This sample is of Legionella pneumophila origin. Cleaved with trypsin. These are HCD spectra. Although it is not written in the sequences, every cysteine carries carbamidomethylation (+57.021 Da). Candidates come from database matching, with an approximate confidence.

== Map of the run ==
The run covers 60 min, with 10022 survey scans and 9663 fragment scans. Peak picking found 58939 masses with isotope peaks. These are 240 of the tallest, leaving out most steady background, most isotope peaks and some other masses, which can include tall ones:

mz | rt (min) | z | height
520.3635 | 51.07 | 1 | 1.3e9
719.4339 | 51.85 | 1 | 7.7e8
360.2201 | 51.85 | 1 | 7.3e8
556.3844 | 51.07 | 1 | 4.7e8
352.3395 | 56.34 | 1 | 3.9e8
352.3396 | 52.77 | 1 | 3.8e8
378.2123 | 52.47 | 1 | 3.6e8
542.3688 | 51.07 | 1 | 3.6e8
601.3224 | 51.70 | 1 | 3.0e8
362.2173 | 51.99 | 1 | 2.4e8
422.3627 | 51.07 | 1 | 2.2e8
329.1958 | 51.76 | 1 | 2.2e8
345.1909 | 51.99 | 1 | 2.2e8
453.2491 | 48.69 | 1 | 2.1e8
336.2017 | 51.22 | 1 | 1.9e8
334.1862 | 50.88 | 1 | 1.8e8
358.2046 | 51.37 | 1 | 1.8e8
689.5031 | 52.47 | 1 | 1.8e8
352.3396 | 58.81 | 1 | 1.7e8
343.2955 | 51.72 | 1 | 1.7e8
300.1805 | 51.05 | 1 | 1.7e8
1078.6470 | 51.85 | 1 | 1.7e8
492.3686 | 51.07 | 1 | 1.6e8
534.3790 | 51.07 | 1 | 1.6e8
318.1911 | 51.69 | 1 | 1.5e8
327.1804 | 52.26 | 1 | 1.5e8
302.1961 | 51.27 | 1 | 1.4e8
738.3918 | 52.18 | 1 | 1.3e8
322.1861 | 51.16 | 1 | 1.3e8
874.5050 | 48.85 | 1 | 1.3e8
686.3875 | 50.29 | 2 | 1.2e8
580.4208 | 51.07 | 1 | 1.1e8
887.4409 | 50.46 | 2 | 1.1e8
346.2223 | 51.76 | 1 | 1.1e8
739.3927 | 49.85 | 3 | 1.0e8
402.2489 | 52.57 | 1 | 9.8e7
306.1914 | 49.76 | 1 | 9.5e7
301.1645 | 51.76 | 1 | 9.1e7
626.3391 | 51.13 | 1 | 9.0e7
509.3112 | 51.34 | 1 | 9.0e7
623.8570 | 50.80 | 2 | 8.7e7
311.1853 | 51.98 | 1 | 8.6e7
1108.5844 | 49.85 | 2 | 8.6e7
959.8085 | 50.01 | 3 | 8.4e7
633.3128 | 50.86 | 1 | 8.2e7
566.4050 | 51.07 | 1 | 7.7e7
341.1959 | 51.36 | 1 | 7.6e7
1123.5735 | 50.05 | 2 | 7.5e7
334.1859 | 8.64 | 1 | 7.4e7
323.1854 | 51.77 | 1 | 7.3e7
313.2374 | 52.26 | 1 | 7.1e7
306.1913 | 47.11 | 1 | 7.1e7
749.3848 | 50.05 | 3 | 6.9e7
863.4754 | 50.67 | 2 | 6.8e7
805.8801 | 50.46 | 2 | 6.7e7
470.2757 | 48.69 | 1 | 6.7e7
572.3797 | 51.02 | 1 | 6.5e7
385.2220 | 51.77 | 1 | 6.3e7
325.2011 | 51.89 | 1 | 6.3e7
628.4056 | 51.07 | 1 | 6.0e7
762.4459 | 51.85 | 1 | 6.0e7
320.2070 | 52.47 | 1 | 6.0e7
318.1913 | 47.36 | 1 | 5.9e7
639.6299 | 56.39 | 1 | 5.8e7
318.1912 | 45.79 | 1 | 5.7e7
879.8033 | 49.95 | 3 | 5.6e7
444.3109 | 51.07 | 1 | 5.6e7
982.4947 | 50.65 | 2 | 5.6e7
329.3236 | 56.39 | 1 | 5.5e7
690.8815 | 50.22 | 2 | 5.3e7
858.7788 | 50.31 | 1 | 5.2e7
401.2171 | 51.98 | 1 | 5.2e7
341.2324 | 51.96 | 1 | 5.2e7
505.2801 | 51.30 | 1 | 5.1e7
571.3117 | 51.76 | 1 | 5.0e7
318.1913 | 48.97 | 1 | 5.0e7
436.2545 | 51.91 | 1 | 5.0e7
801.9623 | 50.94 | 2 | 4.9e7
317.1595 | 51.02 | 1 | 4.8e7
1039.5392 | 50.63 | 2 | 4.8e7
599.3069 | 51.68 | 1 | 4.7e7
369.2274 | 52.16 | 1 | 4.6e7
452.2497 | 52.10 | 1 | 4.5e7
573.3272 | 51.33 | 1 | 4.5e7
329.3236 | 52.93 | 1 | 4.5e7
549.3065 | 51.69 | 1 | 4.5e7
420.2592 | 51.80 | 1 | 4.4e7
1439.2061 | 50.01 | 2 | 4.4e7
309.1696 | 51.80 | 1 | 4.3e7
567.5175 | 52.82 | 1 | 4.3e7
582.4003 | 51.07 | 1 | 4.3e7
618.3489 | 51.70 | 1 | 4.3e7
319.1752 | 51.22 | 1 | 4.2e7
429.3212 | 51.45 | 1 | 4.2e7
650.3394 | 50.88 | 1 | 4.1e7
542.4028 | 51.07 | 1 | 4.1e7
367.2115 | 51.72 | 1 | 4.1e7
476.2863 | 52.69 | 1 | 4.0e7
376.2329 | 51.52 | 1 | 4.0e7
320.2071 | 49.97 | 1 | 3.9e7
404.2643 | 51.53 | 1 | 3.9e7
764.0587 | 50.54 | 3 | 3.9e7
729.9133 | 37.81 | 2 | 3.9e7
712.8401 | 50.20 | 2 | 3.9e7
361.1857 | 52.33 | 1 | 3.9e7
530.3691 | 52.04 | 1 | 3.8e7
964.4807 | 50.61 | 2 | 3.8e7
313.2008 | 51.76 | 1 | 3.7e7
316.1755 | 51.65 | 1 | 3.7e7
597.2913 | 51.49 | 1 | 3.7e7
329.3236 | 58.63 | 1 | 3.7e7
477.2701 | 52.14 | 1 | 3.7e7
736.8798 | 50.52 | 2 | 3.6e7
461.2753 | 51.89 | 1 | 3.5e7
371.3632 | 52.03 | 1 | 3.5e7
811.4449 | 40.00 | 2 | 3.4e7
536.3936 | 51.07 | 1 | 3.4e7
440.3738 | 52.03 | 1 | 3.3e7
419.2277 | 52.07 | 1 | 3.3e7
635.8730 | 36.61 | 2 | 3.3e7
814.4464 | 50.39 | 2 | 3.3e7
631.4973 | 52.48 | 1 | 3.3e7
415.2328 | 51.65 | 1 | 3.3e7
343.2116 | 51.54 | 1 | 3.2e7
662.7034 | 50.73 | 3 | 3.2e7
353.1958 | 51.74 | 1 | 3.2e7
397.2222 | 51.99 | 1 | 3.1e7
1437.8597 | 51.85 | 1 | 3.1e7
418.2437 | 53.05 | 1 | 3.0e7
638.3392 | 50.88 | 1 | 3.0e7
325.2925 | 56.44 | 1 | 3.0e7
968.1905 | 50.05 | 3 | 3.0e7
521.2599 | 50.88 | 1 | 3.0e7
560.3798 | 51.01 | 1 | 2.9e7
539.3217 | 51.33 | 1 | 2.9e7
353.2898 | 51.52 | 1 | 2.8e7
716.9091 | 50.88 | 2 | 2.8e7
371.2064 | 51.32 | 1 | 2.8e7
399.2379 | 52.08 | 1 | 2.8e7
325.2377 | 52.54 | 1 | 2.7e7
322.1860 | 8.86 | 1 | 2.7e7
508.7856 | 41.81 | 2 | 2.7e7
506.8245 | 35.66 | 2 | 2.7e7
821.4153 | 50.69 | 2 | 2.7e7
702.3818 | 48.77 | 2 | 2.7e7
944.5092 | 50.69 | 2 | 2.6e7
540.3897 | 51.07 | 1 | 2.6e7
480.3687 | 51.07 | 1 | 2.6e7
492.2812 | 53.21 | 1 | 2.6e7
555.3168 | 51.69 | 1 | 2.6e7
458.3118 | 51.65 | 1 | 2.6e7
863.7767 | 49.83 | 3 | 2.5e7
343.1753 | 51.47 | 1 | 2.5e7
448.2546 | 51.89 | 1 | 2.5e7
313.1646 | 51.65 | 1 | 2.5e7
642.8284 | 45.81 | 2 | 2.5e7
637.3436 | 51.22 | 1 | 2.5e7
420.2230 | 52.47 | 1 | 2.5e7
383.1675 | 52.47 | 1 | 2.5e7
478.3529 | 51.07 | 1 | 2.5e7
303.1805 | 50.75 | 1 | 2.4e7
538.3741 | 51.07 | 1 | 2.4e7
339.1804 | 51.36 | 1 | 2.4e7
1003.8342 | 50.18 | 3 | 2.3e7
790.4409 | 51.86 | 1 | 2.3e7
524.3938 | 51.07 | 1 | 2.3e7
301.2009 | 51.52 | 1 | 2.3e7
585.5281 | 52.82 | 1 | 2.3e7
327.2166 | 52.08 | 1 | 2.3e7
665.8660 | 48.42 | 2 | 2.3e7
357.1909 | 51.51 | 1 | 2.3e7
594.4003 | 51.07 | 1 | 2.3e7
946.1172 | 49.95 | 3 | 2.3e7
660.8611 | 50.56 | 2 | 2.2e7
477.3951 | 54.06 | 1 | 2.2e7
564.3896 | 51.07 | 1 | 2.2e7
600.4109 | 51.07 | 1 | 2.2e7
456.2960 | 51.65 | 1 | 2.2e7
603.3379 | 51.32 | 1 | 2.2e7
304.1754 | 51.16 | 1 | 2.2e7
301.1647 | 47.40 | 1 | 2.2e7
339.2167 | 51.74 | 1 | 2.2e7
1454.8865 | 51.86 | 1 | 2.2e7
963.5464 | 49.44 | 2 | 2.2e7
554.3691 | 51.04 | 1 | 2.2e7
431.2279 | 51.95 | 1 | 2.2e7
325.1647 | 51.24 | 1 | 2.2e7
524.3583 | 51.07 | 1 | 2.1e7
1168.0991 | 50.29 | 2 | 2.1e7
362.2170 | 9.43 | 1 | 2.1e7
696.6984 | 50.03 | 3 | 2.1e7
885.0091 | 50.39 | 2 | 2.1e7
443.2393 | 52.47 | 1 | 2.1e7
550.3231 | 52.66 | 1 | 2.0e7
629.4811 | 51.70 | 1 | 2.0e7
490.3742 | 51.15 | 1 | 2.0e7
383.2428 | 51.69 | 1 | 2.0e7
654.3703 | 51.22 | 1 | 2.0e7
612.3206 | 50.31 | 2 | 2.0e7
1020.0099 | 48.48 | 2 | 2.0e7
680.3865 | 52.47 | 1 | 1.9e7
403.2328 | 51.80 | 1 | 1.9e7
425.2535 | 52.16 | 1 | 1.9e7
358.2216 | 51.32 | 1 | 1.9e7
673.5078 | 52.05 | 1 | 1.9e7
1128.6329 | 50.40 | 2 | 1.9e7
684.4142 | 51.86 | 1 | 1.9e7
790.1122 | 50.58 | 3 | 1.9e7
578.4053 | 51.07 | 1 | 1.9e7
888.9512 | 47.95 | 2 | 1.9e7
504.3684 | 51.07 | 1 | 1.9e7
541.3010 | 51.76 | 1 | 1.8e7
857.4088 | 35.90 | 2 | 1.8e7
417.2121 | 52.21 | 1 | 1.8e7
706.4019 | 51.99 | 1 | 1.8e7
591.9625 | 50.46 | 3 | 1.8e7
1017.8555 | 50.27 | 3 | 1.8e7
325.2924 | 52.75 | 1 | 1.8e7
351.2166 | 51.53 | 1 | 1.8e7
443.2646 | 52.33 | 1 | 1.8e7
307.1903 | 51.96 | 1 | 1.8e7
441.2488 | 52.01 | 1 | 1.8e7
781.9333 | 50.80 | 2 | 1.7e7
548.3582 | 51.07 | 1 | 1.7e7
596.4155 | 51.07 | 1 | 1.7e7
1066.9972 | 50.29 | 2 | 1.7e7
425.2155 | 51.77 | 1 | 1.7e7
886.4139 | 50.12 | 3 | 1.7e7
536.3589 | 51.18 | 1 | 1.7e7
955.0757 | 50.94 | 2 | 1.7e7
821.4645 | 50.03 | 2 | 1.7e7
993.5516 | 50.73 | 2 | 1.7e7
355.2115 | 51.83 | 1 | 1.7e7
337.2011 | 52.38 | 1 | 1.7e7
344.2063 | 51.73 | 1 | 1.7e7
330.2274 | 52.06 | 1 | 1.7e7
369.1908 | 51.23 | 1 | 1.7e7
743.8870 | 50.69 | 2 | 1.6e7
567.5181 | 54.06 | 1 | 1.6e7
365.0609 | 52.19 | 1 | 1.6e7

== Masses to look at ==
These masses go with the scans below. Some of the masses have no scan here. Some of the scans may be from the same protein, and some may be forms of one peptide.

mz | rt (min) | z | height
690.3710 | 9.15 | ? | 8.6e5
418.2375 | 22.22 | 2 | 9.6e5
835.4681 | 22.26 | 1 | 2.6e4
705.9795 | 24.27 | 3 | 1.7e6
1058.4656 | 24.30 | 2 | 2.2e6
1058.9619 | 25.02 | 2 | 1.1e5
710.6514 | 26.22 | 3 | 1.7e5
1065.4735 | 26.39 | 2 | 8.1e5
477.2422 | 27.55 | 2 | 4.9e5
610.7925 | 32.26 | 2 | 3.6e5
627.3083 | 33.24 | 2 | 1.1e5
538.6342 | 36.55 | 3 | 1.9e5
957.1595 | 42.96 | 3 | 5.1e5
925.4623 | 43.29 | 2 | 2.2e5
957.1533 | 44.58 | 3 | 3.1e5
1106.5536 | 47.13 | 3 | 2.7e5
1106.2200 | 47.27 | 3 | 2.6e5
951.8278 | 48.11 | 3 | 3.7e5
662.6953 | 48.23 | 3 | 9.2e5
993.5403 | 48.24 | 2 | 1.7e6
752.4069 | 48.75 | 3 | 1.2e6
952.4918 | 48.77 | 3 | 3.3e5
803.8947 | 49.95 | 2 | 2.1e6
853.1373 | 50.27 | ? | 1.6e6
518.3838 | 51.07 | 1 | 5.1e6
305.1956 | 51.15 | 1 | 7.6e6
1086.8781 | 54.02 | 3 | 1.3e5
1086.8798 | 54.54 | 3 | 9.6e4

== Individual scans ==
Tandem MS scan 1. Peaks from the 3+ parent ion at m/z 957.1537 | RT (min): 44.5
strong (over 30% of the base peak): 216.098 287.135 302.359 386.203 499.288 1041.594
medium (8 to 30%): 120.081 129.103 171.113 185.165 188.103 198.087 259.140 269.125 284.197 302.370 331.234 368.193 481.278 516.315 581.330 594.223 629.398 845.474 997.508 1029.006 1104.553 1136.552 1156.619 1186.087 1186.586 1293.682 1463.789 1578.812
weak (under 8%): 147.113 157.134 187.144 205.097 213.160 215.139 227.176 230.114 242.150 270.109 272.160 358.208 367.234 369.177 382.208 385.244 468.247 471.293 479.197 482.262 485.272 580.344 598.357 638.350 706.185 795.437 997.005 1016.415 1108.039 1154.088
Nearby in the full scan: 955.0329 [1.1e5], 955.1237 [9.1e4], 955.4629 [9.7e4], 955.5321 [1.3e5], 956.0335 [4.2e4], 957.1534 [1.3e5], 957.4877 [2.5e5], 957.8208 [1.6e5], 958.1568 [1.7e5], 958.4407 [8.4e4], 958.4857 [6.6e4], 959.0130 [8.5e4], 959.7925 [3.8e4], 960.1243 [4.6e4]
Proposed peptide: NTAVIVGSAPSFM(+15.99)N(+0.98)GIHDPVSELGQLAK (98%)
Peaks accounted for: 147.113: y1+ | 331.234: y3+ | 516.315: y5+ | 629.398: y6+ | 845.474: y8+ | 1041.594: y10+ | 1156.619: y11+ | 1293.682: y12+ | 1463.789: y14+ | 1578.812: y15+ | 1029.006: y19++ | 1108.039: y21++ | 1136.552: y22++ | 1186.087: y23++ | 216.098: b2+ | 287.135: b3+ | 386.203: b4+ | 499.288: b5+ | 598.357: b6+ | 129.103: y1-H2O+ | 997.005: y19-CH4SO++ | 1104.553: y22-CH4SO++ | 1154.088: y23-CH4SO++ | 198.087: b2-H2O+ | 269.125: b3-H2O+ | 270.109: b3-NH3+ | 368.193: b4-H2O+ | 369.177: b4-NH3+ | 481.278: b5-H2O+ | 482.262: b5-NH3+ | 580.344: b6-H2O+ | 581.330: b6-NH3+ | 638.350: b7-NH3+ | 795.437: b9-H2O+ | 188.103: a2+ | 259.140: a3+ | 358.208: a4+ | 471.293: a5+ | 171.113: AV internal | 185.165: VI-CO internal | 213.160: VI internal | 242.150: QL internal | 272.160: TAV internal | 284.197: AVI internal | 385.244: TAVI internal | 479.197: PSFM(+15.99) internal | 594.223: PSFM(+15.99)N(+0.98) internal | 120.081: imm(F) | 997.508: y19-CH4SO++ isotope | 1186.586: y23++ isotope

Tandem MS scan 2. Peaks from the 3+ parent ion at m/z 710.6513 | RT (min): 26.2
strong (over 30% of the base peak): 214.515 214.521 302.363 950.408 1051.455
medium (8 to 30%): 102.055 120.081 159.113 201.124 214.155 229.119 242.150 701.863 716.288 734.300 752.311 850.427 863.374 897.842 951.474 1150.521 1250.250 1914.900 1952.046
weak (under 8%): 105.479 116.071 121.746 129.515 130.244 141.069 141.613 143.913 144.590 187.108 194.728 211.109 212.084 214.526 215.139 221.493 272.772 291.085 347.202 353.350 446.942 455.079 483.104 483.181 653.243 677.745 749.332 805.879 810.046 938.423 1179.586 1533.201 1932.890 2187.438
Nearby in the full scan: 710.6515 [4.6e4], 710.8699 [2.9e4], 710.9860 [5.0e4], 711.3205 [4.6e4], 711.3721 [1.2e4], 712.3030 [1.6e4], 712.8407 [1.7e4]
Proposed peptide: VSSDSEFVEVTSNSNE(+14.02)EEK (15%); alternatively VSSDSEFVEVTSNSNEE(+14.02)EK (15%); alternatively VSSDSEFVEVTSNSNEEE(+14.02)K (15%); alternatively other (55%)
Peaks accounted for (best match): 749.332: y6+ | 863.374: y7+ | 950.408: y8+ | 1051.455: y9+ | 1150.521: y10+ | 187.108: b2+ | 752.311: b7+ | 734.300: b7-H2O+ | 159.113: a2+ | 102.055: imm(E) | 120.081: imm(F)

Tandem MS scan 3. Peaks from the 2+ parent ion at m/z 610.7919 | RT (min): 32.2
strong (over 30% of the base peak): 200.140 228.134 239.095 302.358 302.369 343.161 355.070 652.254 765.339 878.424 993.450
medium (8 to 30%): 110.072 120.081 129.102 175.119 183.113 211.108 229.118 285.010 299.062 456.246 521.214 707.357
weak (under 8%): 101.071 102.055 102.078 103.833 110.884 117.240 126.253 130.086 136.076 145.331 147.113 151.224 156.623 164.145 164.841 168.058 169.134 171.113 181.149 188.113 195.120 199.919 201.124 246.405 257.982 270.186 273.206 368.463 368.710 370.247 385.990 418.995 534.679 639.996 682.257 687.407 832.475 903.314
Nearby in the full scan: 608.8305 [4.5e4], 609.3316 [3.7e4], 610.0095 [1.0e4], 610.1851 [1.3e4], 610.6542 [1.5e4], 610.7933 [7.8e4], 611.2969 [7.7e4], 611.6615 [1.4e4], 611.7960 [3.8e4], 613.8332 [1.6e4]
Proposed peptide: NLDIIMGCER (99%)
Peaks accounted for: 175.119: y1+ | 521.214: y4+ | 652.254: y5+ | 765.339: y6+ | 878.424: y7+ | 993.450: y8+ | 228.134: b2+ | 343.161: b3+ | 456.246: b4+ | 211.108: b2-NH3+ | 200.140: a2+ | 201.124: LD-CO internal | 229.118: LD internal | 102.055: imm(E)

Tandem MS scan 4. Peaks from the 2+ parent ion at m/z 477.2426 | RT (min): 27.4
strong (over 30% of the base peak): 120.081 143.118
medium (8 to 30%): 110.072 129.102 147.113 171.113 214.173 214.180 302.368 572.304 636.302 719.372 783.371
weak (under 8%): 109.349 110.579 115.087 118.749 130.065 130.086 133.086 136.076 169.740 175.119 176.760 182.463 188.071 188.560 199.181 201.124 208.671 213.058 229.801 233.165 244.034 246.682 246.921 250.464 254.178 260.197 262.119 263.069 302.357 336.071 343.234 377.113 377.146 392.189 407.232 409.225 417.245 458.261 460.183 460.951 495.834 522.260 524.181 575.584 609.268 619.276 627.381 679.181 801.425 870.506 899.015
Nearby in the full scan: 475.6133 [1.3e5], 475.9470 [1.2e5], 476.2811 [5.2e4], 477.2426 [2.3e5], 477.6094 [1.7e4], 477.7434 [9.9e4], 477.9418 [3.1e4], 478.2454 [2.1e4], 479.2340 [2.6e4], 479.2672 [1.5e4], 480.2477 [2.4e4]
Proposed peptide: GLFNDM(+15.99)IK (99%)
Peaks accounted for: 147.113: y1+ | 260.197: y2+ | 407.232: y3+ | 522.260: y4+ | 636.302: y5+ | 783.371: y6+ | 392.189: y6++ | 171.113: b2+ | 129.102: y1-H2O+ | 130.086: y1-NH3+ | 343.234: y3-CH4SO+ | 458.261: y4-CH4SO+ | 572.304: y5-CH4SO+ | 619.276: y5-NH3+ | 719.372: y6-CH4SO+ | 143.118: a2+ | 262.119: FN internal | 263.069: DM(+15.99) internal | 377.113: NDM(+15.99) internal | 377.146: FND internal | 524.181: FNDM(+15.99) internal | 120.081: imm(F)

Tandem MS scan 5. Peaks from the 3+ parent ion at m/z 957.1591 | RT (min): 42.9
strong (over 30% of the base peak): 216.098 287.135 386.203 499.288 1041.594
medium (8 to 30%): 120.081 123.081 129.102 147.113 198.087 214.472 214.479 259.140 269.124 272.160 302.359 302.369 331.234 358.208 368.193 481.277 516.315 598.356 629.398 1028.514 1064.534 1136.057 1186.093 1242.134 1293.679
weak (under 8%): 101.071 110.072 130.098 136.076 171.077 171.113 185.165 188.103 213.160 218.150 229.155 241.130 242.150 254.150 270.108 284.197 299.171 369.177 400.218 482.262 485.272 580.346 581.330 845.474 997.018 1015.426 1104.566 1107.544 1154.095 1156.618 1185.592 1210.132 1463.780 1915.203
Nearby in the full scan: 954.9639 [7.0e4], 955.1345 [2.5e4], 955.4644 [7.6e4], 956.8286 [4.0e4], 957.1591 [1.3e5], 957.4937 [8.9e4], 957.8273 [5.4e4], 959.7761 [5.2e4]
Proposed peptide: NTAVIVGSAPSFM(+15.99)NGIHDPVSELGQLAK isolated at M+1 (99%)
Peaks accounted for: 147.113: y1+ | 218.150: y2+ | 331.234: y3+ | 516.315: y5+ | 629.398: y6+ | 845.474: y8+ | 1041.594: y10+ | 1156.618: y11+ | 1293.679: y12+ | 1463.780: y14+ | 1028.514: y19++ | 1107.544: y21++ | 1136.057: y22++ | 1185.592: y23++ | 1242.134: y24++ | 216.098: b2+ | 287.135: b3+ | 386.203: b4+ | 499.288: b5+ | 598.356: b6+ | 129.102: y1-H2O+ | 1210.132: y24-CH4SO++ | 198.087: b2-H2O+ | 269.124: b3-H2O+ | 270.108: b3-NH3+ | 368.193: b4-H2O+ | 369.177: b4-NH3+ | 481.277: b5-H2O+ | 482.262: b5-NH3+ | 580.346: b6-H2O+ | 581.330: b6-NH3+ | 188.103: a2+ | 259.140: a3+ | 358.208: a4+ | 171.113: AV internal | 185.165: VI-CO internal | 213.160: VI internal | 242.150: QL internal | 254.150: TAV-H2O internal | 272.160: TAV internal | 284.197: AVI internal | 299.171: LGQ internal | 101.071: imm(Q) | 110.072: imm(H) | 120.081: imm(F) | 1186.093: y23++ isotope

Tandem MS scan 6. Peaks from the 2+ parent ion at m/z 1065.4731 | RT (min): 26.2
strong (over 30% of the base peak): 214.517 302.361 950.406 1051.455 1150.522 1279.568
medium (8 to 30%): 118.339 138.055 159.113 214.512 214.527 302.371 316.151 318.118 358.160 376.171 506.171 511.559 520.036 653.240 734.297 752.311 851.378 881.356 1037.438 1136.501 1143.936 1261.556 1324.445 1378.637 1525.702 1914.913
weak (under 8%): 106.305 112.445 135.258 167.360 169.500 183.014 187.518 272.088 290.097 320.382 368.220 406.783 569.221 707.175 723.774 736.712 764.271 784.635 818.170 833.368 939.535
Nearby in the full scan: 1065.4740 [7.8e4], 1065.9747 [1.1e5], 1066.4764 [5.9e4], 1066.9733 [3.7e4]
Proposed peptide: VSSDSEFVEVTSNSNE(+14.02)EEK (10%); alternatively VSSDSEFVEVTSNSNEE(+14.02)EK (10%); alternatively VSSDSEFVEVTSNSNEEE(+14.02)K (10%); alternatively other (70%)
Peaks accounted for (best match): 950.406: y8+ | 1051.455: y9+ | 1150.522: y10+ | 1279.568: y11+ | 1378.637: y12+ | 1525.702: y13+ | 752.311: b7+ | 851.378: b8+ | 1261.556: y11-H2O+ | 734.297: b7-H2O+ | 833.368: b8-H2O+ | 159.113: a2+ | 272.088: SSD-H2O internal | 290.097: SSD internal

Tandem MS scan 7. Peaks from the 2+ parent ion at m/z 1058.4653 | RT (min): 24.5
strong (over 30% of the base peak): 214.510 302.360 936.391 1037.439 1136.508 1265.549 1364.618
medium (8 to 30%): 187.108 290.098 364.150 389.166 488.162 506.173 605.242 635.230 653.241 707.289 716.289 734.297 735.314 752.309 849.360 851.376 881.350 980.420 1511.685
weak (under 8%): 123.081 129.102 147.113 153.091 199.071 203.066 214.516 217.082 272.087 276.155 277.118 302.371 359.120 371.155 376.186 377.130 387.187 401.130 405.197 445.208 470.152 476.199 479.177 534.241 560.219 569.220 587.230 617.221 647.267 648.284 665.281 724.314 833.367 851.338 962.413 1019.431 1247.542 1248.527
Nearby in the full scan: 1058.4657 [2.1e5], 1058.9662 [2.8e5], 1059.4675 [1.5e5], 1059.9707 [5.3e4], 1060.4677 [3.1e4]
Proposed peptide: VSSDSEFVEVTSNSNEEEK (99%)
Peaks accounted for: 147.113: y1+ | 276.155: y2+ | 405.197: y3+ | 534.241: y4+ | 648.284: y5+ | 735.314: y6+ | 849.360: y7+ | 936.391: y8+ | 1037.439: y9+ | 1136.508: y10+ | 1265.549: y11+ | 1364.618: y12+ | 1511.685: y13+ | 187.108: b2+ | 389.166: b4+ | 476.199: b5+ | 605.242: b6+ | 752.309: b7+ | 851.376: b8+ | 980.420: b9+ | 129.102: y1-H2O+ | 387.187: y3-H2O+ | 1019.431: y9-H2O+ | 1247.542: y11-H2O+ | 1248.527: y11-NH3+ | 371.155: b4-H2O+ | 587.230: b6-H2O+ | 734.297: b7-H2O+ | 833.367: b8-H2O+ | 962.413: b9-H2O+ | 724.314: a7+ | 199.071: SE-H2O internal | 203.066: SD internal | 217.082: SE internal | 272.087: SSD-H2O internal | 277.118: EF internal | 290.098: SSD internal | 364.150: SEF internal | 376.186: EFV internal | 377.130: SSDS internal | 479.177: DSEF internal

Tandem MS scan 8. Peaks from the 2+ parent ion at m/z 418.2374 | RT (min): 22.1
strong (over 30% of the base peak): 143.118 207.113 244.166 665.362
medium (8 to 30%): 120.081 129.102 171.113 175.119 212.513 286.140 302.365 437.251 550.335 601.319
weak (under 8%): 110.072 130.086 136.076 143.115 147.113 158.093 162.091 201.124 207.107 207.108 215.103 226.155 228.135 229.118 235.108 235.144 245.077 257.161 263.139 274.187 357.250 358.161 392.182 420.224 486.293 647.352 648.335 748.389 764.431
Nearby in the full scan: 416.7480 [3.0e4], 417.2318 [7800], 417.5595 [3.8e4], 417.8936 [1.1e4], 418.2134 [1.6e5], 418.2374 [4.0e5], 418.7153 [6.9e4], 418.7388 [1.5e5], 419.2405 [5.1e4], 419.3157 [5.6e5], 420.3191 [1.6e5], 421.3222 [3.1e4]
Proposed peptide: AVDIYVR (99%)
Peaks accounted for: 175.119: y1+ | 274.187: y2+ | 437.251: y3+ | 550.335: y4+ | 665.362: y5+ | 764.431: y6+ | 171.113: b2+ | 286.140: b3+ | 158.093: y1-NH3+ | 257.161: y2-NH3+ | 420.224: y3-NH3+ | 647.352: y5-H2O+ | 648.335: y5-NH3+ | 143.118: a2+ | 201.124: DI-CO internal | 215.103: VD internal | 229.118: DI internal | 235.144: YV-CO internal | 263.139: YV internal | 392.182: DIY internal | 136.076: imm(Y)

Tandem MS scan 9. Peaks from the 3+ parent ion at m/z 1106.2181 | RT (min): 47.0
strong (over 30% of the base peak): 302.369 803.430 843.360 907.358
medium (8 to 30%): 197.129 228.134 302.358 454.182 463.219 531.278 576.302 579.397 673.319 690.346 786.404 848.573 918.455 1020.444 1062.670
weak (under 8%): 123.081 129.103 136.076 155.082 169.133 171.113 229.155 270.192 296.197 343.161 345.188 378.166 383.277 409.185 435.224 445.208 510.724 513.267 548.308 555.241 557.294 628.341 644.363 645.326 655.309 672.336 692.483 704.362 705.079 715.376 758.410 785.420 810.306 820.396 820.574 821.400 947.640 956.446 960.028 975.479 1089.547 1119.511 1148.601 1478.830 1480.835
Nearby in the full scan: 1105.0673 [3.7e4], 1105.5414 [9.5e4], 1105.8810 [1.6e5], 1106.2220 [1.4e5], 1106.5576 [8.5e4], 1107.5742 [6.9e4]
Proposed peptide: LRIPVIGVVDTNNSPDNIDYVIPGNDDSM(+15.99)R isolated at M+2 (60%); alternatively LRIPVIGVVDTNNSPDN(+0.98)IDYVIPGNDDSM(+15.99)R isolated at M+1 (25%); alternatively other (15%)
Peaks accounted for (best match): 409.185: y3+ | 810.306: y7+ | 907.358: y8+ | 454.182: y8++ | 1020.444: y9+ | 510.724: y9++ | 1119.511: y10+ | 270.192: b2+ | 383.277: b3+ | 579.397: b5+ | 692.483: b6+ | 848.573: b8+ | 947.640: b9+ | 1062.670: b10+ | 1478.830: b14+ | 345.188: y3-CH4SO+ | 843.360: y8-CH4SO+ | 956.446: y9-CH4SO+ | 820.574: a8+ | 343.161: DNI internal | 378.166: DYV internal | 555.241: PDNID internal | 136.076: imm(Y)

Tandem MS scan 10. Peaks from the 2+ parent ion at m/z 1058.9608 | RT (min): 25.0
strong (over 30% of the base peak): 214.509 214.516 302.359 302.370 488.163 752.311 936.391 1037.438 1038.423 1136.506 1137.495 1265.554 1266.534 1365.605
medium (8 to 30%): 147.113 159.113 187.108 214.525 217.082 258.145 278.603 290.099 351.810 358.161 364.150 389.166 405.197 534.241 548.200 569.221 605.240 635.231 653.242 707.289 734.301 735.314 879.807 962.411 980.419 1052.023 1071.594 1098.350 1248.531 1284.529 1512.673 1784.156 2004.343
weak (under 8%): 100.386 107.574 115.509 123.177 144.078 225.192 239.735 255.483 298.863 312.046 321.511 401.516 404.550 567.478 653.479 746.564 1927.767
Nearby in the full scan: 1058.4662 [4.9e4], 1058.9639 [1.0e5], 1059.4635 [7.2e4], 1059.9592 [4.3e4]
Proposed peptide: no confident match

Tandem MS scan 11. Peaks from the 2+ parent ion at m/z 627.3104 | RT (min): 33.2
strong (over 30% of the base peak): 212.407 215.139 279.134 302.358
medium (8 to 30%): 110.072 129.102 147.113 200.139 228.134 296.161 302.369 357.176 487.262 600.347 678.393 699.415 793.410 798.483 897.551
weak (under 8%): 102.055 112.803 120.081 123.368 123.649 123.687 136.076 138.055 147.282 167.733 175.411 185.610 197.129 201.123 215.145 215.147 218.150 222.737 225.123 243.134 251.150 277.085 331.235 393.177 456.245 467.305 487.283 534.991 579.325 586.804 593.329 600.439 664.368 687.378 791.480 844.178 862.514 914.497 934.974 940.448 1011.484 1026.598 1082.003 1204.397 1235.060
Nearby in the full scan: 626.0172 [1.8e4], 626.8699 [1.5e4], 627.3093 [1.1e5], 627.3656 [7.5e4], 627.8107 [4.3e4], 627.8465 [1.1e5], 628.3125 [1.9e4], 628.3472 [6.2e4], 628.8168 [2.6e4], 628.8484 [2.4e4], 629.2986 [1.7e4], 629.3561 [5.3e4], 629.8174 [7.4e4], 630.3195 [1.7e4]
Proposed peptide: ELAM(+15.99)EAFDLAK (99%)
Peaks accounted for: 147.113: y1+ | 218.150: y2+ | 331.235: y3+ | 593.329: y5+ | 664.368: y6+ | 793.410: y7+ | 940.448: y8+ | 1011.484: y9+ | 243.134: b2+ | 129.102: y1-H2O+ | 200.139: y2-H2O+ | 201.123: y2-NH3+ | 225.123: b2-H2O+ | 296.161: b3-H2O+ | 102.055: a1+ | 215.139: a2+ | 120.081: imm(F)

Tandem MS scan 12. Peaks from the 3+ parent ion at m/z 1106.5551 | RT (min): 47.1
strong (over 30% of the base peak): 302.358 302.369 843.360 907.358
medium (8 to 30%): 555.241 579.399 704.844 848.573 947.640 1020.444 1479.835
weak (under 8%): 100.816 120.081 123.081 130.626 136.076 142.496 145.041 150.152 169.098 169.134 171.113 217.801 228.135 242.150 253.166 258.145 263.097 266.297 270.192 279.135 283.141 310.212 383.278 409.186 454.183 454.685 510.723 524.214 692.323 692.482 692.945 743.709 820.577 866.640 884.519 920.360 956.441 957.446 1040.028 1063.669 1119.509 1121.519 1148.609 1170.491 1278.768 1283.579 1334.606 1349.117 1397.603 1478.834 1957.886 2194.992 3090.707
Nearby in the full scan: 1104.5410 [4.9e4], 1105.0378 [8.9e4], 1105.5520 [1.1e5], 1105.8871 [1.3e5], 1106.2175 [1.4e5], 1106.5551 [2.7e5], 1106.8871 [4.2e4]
Proposed peptide: LRIPVIGVVDTNNSPDNIDYVIPGNDDSM(+15.99)R isolated at M+3 (85%); alternatively other (15%)
Peaks accounted for: 409.186: y3+ | 524.214: y4+ | 907.358: y8+ | 454.183: y8++ | 1020.444: y9+ | 510.723: y9++ | 1119.509: y10+ | 1397.603: y12+ | 1283.579: y23++ | 270.192: b2+ | 383.278: b3+ | 579.399: b5+ | 692.482: b6+ | 848.573: b8+ | 947.640: b9+ | 1478.834: b14+ | 843.360: y8-CH4SO+ | 956.441: y9-CH4SO+ | 253.166: b2-NH3+ | 820.577: a8+ | 171.113: IG internal | 228.135: NI internal | 310.212: IPV internal | 555.241: PDNID internal | 136.076: imm(Y) | 454.685: y8++ isotope | 957.446: y9-CH4SO+ isotope | 1479.835: b14+ isotope

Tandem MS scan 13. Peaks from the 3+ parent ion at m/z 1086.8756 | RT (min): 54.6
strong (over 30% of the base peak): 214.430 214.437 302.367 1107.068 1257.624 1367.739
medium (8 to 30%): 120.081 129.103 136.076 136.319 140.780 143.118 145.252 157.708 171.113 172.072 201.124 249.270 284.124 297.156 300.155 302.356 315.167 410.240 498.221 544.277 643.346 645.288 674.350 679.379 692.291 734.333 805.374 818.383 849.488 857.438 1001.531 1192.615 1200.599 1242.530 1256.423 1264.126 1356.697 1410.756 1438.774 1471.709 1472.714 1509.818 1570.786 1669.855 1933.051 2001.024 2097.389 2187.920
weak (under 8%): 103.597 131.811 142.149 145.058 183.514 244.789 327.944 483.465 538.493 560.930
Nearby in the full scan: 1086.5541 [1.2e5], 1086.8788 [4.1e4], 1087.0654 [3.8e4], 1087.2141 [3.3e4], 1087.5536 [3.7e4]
Proposed peptide: SLGGIENM(+15.99)GGLPDALFVVDVGFEHIAVEEAR isolated at M+1 (55%); alternatively SLGGIEN(+0.98)M(+15.99)GGLPDALFVVDVGFEHIAVEEAR (35%)
Peaks accounted for (best match): 674.350: y6+ | 1200.599: y10+ | 1257.624: y11+ | 1356.697: y12+ | 1471.709: y13+ | 1570.786: y14+ | 1669.855: y15+ | 1107.068: y20++ | 201.124: b2+ | 315.167: b4+ | 2001.024: b20+ | 297.156: b4-H2O+ | 410.240: b5-H2O+ | 284.124: PDA internal | 300.155: GIE internal | 544.277: PDALF internal | 643.346: PDALFV internal | 120.081: imm(F) | 1472.714: y13+ isotope

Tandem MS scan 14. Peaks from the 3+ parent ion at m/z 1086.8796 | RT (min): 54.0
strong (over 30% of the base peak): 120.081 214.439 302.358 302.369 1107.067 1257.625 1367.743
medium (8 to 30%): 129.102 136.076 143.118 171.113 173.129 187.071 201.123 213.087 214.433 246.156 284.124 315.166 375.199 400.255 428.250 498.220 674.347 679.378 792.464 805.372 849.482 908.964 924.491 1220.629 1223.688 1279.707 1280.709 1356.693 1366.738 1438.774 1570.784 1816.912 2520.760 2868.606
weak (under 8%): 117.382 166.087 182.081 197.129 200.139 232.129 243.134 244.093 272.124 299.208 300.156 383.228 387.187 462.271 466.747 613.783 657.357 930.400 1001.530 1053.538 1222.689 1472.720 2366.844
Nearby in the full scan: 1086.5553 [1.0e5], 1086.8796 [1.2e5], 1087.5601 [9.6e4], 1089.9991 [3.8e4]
Proposed peptide: SLGGIENM(+15.99)GGLPDALFVVDVGFEHIAVEEAR isolated at M+1 (85%); alternatively SLGGIEN(+0.98)M(+15.99)GGLPDALFVVDVGFEHIAVEEAR (5%)
Peaks accounted for (best match): 246.156: y2+ | 375.199: y3+ | 674.347: y6+ | 924.491: y8+ | 1053.538: y9+ | 1257.625: y11+ | 1356.693: y12+ | 1570.784: y14+ | 1816.912: y16+ | 908.964: y16++ | 1107.067: y20++ | 1220.629: y23++ | 201.123: b2+ | 315.166: b4+ | 428.250: b5+ | 173.129: a2+ | 400.255: a5+ | 272.124: DVG internal | 284.124: PDA internal | 300.156: GIE internal | 120.081: imm(F)

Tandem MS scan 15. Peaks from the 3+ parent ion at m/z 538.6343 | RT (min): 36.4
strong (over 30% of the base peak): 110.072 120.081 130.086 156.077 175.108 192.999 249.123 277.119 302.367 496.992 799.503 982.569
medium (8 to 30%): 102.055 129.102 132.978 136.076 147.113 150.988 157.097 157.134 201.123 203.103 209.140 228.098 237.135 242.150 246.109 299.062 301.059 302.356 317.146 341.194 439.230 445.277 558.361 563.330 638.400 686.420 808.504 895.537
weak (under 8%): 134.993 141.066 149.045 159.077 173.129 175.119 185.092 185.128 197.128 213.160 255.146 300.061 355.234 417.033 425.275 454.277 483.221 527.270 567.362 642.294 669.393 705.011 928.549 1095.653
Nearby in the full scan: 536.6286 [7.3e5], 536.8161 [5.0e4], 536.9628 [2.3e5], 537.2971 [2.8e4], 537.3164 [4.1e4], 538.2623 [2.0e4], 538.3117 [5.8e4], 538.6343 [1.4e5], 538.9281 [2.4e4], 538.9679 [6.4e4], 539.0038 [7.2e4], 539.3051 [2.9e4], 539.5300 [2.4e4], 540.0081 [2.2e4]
Proposed peptide: TTSSAAISSGLALLGHK (99%)
Peaks accounted for: 147.113: y1+ | 341.194: y3+ | 454.277: y4+ | 567.362: y5+ | 638.400: y6+ | 808.504: y8+ | 895.537: y9+ | 982.569: y10+ | 1095.653: y11+ | 203.103: b2+ | 129.102: y1-H2O+ | 130.086: y1-NH3+ | 185.092: b2-H2O+ | 175.108: a2+ | 228.098: SSA-H2O internal | 242.150: GLA internal | 246.109: SSA internal | 317.146: SSAA internal | 355.234: GLAL internal | 110.072: imm(H)

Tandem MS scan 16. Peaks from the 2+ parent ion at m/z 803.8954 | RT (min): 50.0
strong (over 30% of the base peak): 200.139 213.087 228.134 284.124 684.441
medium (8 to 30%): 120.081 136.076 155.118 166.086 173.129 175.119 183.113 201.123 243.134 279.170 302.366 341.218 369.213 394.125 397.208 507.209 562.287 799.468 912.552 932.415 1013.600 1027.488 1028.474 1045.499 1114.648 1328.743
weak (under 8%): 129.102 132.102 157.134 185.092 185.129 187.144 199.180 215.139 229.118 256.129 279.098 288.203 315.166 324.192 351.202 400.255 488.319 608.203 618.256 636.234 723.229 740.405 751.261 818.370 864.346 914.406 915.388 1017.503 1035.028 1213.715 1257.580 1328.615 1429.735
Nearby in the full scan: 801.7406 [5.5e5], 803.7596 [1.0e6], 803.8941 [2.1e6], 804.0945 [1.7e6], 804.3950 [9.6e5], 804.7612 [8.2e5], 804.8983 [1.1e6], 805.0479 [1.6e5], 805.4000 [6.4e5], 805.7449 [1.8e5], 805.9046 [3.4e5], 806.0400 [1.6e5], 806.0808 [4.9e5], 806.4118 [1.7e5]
Proposed peptide: SLGGIENM(+15.99)GGLPDALF (99%)
Peaks accounted for: 166.086: y1+ | 279.170: y2+ | 562.287: y5+ | 201.123: b2+ | 315.166: b4+ | 818.370: b8+ | 932.415: b10+ | 1045.499: b11+ | 1257.580: b13+ | 1328.615: b14+ | 183.113: b2-H2O+ | 914.406: b10-H2O+ | 915.388: b10-NH3+ | 1027.488: b11-H2O+ | 1028.474: b11-NH3+ | 173.129: a2+ | 1017.503: a11+ | 228.134: LGG internal | 284.124: PDA internal | 341.218: LGGI internal | 397.208: LPDA internal | 120.081: imm(F)

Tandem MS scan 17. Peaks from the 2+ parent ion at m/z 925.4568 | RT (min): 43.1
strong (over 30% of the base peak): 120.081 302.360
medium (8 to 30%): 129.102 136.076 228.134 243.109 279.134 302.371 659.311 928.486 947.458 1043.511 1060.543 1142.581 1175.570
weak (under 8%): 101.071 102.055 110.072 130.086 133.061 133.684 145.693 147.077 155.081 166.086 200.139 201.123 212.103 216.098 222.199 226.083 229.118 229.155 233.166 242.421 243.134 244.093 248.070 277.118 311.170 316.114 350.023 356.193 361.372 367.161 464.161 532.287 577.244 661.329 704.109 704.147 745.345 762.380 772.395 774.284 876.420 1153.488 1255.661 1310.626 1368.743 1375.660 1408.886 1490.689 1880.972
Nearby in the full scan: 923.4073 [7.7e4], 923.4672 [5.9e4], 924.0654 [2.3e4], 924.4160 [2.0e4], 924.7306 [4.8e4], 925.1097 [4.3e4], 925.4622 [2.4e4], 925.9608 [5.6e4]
Proposed peptide: SCSFLIVDGVLPSNEGR (98%)
Peaks accounted for: 659.311: y6+ | 772.395: y7+ | 928.486: y9+ | 1043.511: y10+ | 1142.581: y11+ | 1255.661: y12+ | 1368.743: y13+ | 248.070: b2+ | 464.161: b4-H2O+ | 577.244: b5-H2O+ | 102.055: imm(E) | 120.081: imm(F)
Likely also present: RDFIETNALDAENIDI, charge 2, m/z 924.95; its peaks: 532.287: b4+ | 661.329: b5+ | 762.380: b6+ | 876.420: b7+ | 947.458: b8+ | 1060.543: b9+ | 1175.570: b10+

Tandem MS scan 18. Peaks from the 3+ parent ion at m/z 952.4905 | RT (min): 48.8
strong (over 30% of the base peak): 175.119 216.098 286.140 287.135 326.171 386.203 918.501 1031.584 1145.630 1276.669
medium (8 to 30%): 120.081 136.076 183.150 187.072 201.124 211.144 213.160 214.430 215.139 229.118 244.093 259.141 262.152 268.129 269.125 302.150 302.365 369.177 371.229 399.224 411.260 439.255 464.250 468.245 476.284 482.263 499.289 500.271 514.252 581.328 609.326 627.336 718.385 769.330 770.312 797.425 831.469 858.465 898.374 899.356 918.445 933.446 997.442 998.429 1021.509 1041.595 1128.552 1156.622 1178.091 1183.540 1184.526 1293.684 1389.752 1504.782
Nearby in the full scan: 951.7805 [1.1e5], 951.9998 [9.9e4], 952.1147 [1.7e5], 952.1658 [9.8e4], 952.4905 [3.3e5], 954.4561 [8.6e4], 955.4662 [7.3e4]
Proposed peptide: NTAVIVGSAPSFMN(+0.98)GIHDPVSELGQLAK isolated at M+2 (90%)
Peaks accounted for: 1041.595: y10+ | 1156.622: y11+ | 1293.684: y12+ | 1128.552: y22++ | 1178.091: y23++ | 216.098: b2+ | 287.135: b3+ | 386.203: b4+ | 499.289: b5+ | 201.124: y2-NH3+ | 269.125: b3-H2O+ | 369.177: b4-NH3+ | 482.263: b5-NH3+ | 581.328: b6-NH3+ | 259.141: a3+ | 286.140: N(+0.98)GI internal | 120.081: imm(F)

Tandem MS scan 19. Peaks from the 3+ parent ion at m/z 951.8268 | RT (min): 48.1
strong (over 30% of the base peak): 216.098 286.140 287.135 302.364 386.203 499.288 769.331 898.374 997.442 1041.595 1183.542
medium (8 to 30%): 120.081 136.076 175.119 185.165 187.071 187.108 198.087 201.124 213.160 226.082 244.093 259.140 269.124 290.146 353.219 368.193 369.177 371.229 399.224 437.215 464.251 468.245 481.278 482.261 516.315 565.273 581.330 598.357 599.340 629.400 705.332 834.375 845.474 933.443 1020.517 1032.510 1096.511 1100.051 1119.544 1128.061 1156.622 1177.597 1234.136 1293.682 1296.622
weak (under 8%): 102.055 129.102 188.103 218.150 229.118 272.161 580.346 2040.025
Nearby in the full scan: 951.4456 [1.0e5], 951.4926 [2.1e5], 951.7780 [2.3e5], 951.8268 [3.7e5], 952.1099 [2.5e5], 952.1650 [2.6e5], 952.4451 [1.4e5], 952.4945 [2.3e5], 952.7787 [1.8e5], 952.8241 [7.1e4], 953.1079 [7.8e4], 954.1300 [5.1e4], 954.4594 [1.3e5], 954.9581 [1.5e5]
Proposed peptide: NTAVIVGSAPSFMNGIHDPVSELGQLAK isolated at M+1 (90%)
Peaks accounted for: 218.150: y2+ | 516.315: y5+ | 629.400: y6+ | 845.474: y8+ | 1041.595: y10+ | 1156.622: y11+ | 1293.682: y12+ | 2040.025: y19+ | 1020.517: y19++ | 1128.061: y22++ | 1177.597: y23++ | 1234.136: y24++ | 216.098: b2+ | 287.135: b3+ | 386.203: b4+ | 499.288: b5+ | 598.357: b6+ | 129.102: y1-H2O+ | 201.124: y2-NH3+ | 1119.544: y22-NH3++ | 198.087: b2-H2O+ | 269.124: b3-H2O+ | 368.193: b4-H2O+ | 369.177: b4-NH3+ | 481.278: b5-H2O+ | 482.261: b5-NH3+ | 580.346: b6-H2O+ | 581.330: b6-NH3+ | 188.103: a2+ | 259.140: a3+ | 185.165: VI-CO internal | 187.108: VS internal | 213.160: VI internal | 272.161: TAV internal | 102.055: imm(E) | 120.081: imm(F)

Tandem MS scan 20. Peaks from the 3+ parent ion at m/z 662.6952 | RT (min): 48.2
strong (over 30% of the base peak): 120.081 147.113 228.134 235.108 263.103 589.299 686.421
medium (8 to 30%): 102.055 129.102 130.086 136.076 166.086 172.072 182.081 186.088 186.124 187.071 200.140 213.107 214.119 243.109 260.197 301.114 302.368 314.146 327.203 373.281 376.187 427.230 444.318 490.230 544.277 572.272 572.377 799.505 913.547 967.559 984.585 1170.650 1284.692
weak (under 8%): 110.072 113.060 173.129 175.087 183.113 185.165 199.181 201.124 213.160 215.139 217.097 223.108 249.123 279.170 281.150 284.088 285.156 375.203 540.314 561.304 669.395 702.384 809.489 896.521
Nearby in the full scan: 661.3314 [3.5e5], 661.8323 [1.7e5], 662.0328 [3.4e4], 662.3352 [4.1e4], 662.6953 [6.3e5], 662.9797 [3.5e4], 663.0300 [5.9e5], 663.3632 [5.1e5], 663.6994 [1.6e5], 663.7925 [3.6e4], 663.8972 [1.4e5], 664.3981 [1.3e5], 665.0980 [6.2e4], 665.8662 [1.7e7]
Proposed peptide: DFINVINGEANLNQALIK (99%)
Peaks accounted for: 147.113: y1+ | 260.197: y2+ | 373.281: y3+ | 444.318: y4+ | 572.377: y5+ | 686.421: y6+ | 799.505: y7+ | 913.547: y8+ | 984.585: y9+ | 1170.650: y11+ | 1284.692: y12+ | 263.103: b2+ | 376.187: b3+ | 490.230: b4+ | 589.299: b5+ | 702.384: b6+ | 129.102: y1-H2O+ | 130.086: y1-NH3+ | 669.395: y6-NH3+ | 896.521: y8-NH3+ | 967.559: y9-NH3+ | 572.272: b5-NH3+ | 235.108: a2+ | 561.304: a5+ | 172.072: NG internal | 185.165: VI-CO internal | 186.088: AN internal | 186.124: NV-CO internal | 187.071: GE internal | 200.140: IN-CO internal | 213.160: VI internal | 214.119: NV internal | 228.134: IN internal | 243.109: NQ internal | 285.156: ING internal | 301.114: NGE internal | 314.146: NQA internal | 327.203: INV internal | 375.203: FIN internal | 427.230: LNQA internal | 102.055: imm(E) | 120.081: imm(F)

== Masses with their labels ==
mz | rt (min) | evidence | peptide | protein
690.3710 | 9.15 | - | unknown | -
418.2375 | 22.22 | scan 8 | AVDIYVR | rpsB
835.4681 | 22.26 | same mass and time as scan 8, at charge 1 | AVDIYVR | rpsB
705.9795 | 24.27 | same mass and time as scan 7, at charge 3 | VSSDSEFVEVTSNSNEEEK | rpsB
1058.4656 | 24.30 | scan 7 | VSSDSEFVEVTSNSNEEEK | rpsB
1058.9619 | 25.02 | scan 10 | unknown | -
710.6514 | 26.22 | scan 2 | VSSDSEFVEVTSNSNE(+14.02)EEK (only a guess) | rpsB, if the peptide is right
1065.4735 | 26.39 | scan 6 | VSSDSEFVEVTSNSNE(+14.02)EEK (only a guess) | rpsB, if the peptide is right
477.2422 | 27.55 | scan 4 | GLFNDM(+15.99)IK | rpsB
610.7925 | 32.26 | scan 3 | NLDIIMGCER | minD
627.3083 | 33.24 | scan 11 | ELAM(+15.99)EAFDLAK | rplP
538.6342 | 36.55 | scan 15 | TTSSAAISSGLALLGHK | minD
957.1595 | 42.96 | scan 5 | NTAVIVGSAPSFM(+15.99)NGIHDPVSELGQLAK isolated at M+1 | lpg2176
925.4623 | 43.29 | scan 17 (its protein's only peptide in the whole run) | SCSFLIVDGVLPSNEGR | alaS (rests on one peptide)
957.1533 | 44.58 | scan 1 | NTAVIVGSAPSFM(+15.99)N(+0.98)GIHDPVSELGQLAK | lpg2176
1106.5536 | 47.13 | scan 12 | LRIPVIGVVDTNNSPDNIDYVIPGNDDSM(+15.99)R isolated at M+3 | rpsB
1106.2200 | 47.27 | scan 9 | LRIPVIGVVDTNNSPDNIDYVIPGNDDSM(+15.99)R isolated at M+2 (uncertain) | rpsB
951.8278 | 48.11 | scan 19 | NTAVIVGSAPSFMNGIHDPVSELGQLAK isolated at M+1 | lpg2176
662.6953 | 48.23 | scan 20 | DFINVINGEANLNQALIK | minD
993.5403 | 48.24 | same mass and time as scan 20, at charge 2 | DFINVINGEANLNQALIK | minD
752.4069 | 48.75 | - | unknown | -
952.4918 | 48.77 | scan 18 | NTAVIVGSAPSFMN(+0.98)GIHDPVSELGQLAK isolated at M+2 | lpg2176
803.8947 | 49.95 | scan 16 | SLGGIENM(+15.99)GGLPDALF | rpsB
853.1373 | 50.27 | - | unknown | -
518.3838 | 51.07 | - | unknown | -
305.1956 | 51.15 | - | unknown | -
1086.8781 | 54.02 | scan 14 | SLGGIENM(+15.99)GGLPDALFVVDVGFEHIAVEEAR isolated at M+1 | rpsB
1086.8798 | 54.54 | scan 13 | SLGGIENM(+15.99)GGLPDALFVVDVGFEHIAVEEAR isolated at M+1 (uncertain) | rpsB

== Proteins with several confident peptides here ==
- Scans 3, 15 and 20: 3 peptides of Septum site-determining protein MinD (minD, Q5ZUR8). These scans cover residues 17-33, 45-54 and 59-76 of its 276 residues.
- Scans 4, 7, 8, 9, 12, 13, 14 and 16: 6 peptides of Small ribosomal subunit protein uS2 (rpsB, Q5ZUS8). These scans cover residues 124-131, 147-177, 179-215 and 233-251 of its 254 residues. Scans 2 and 6 may belong here too.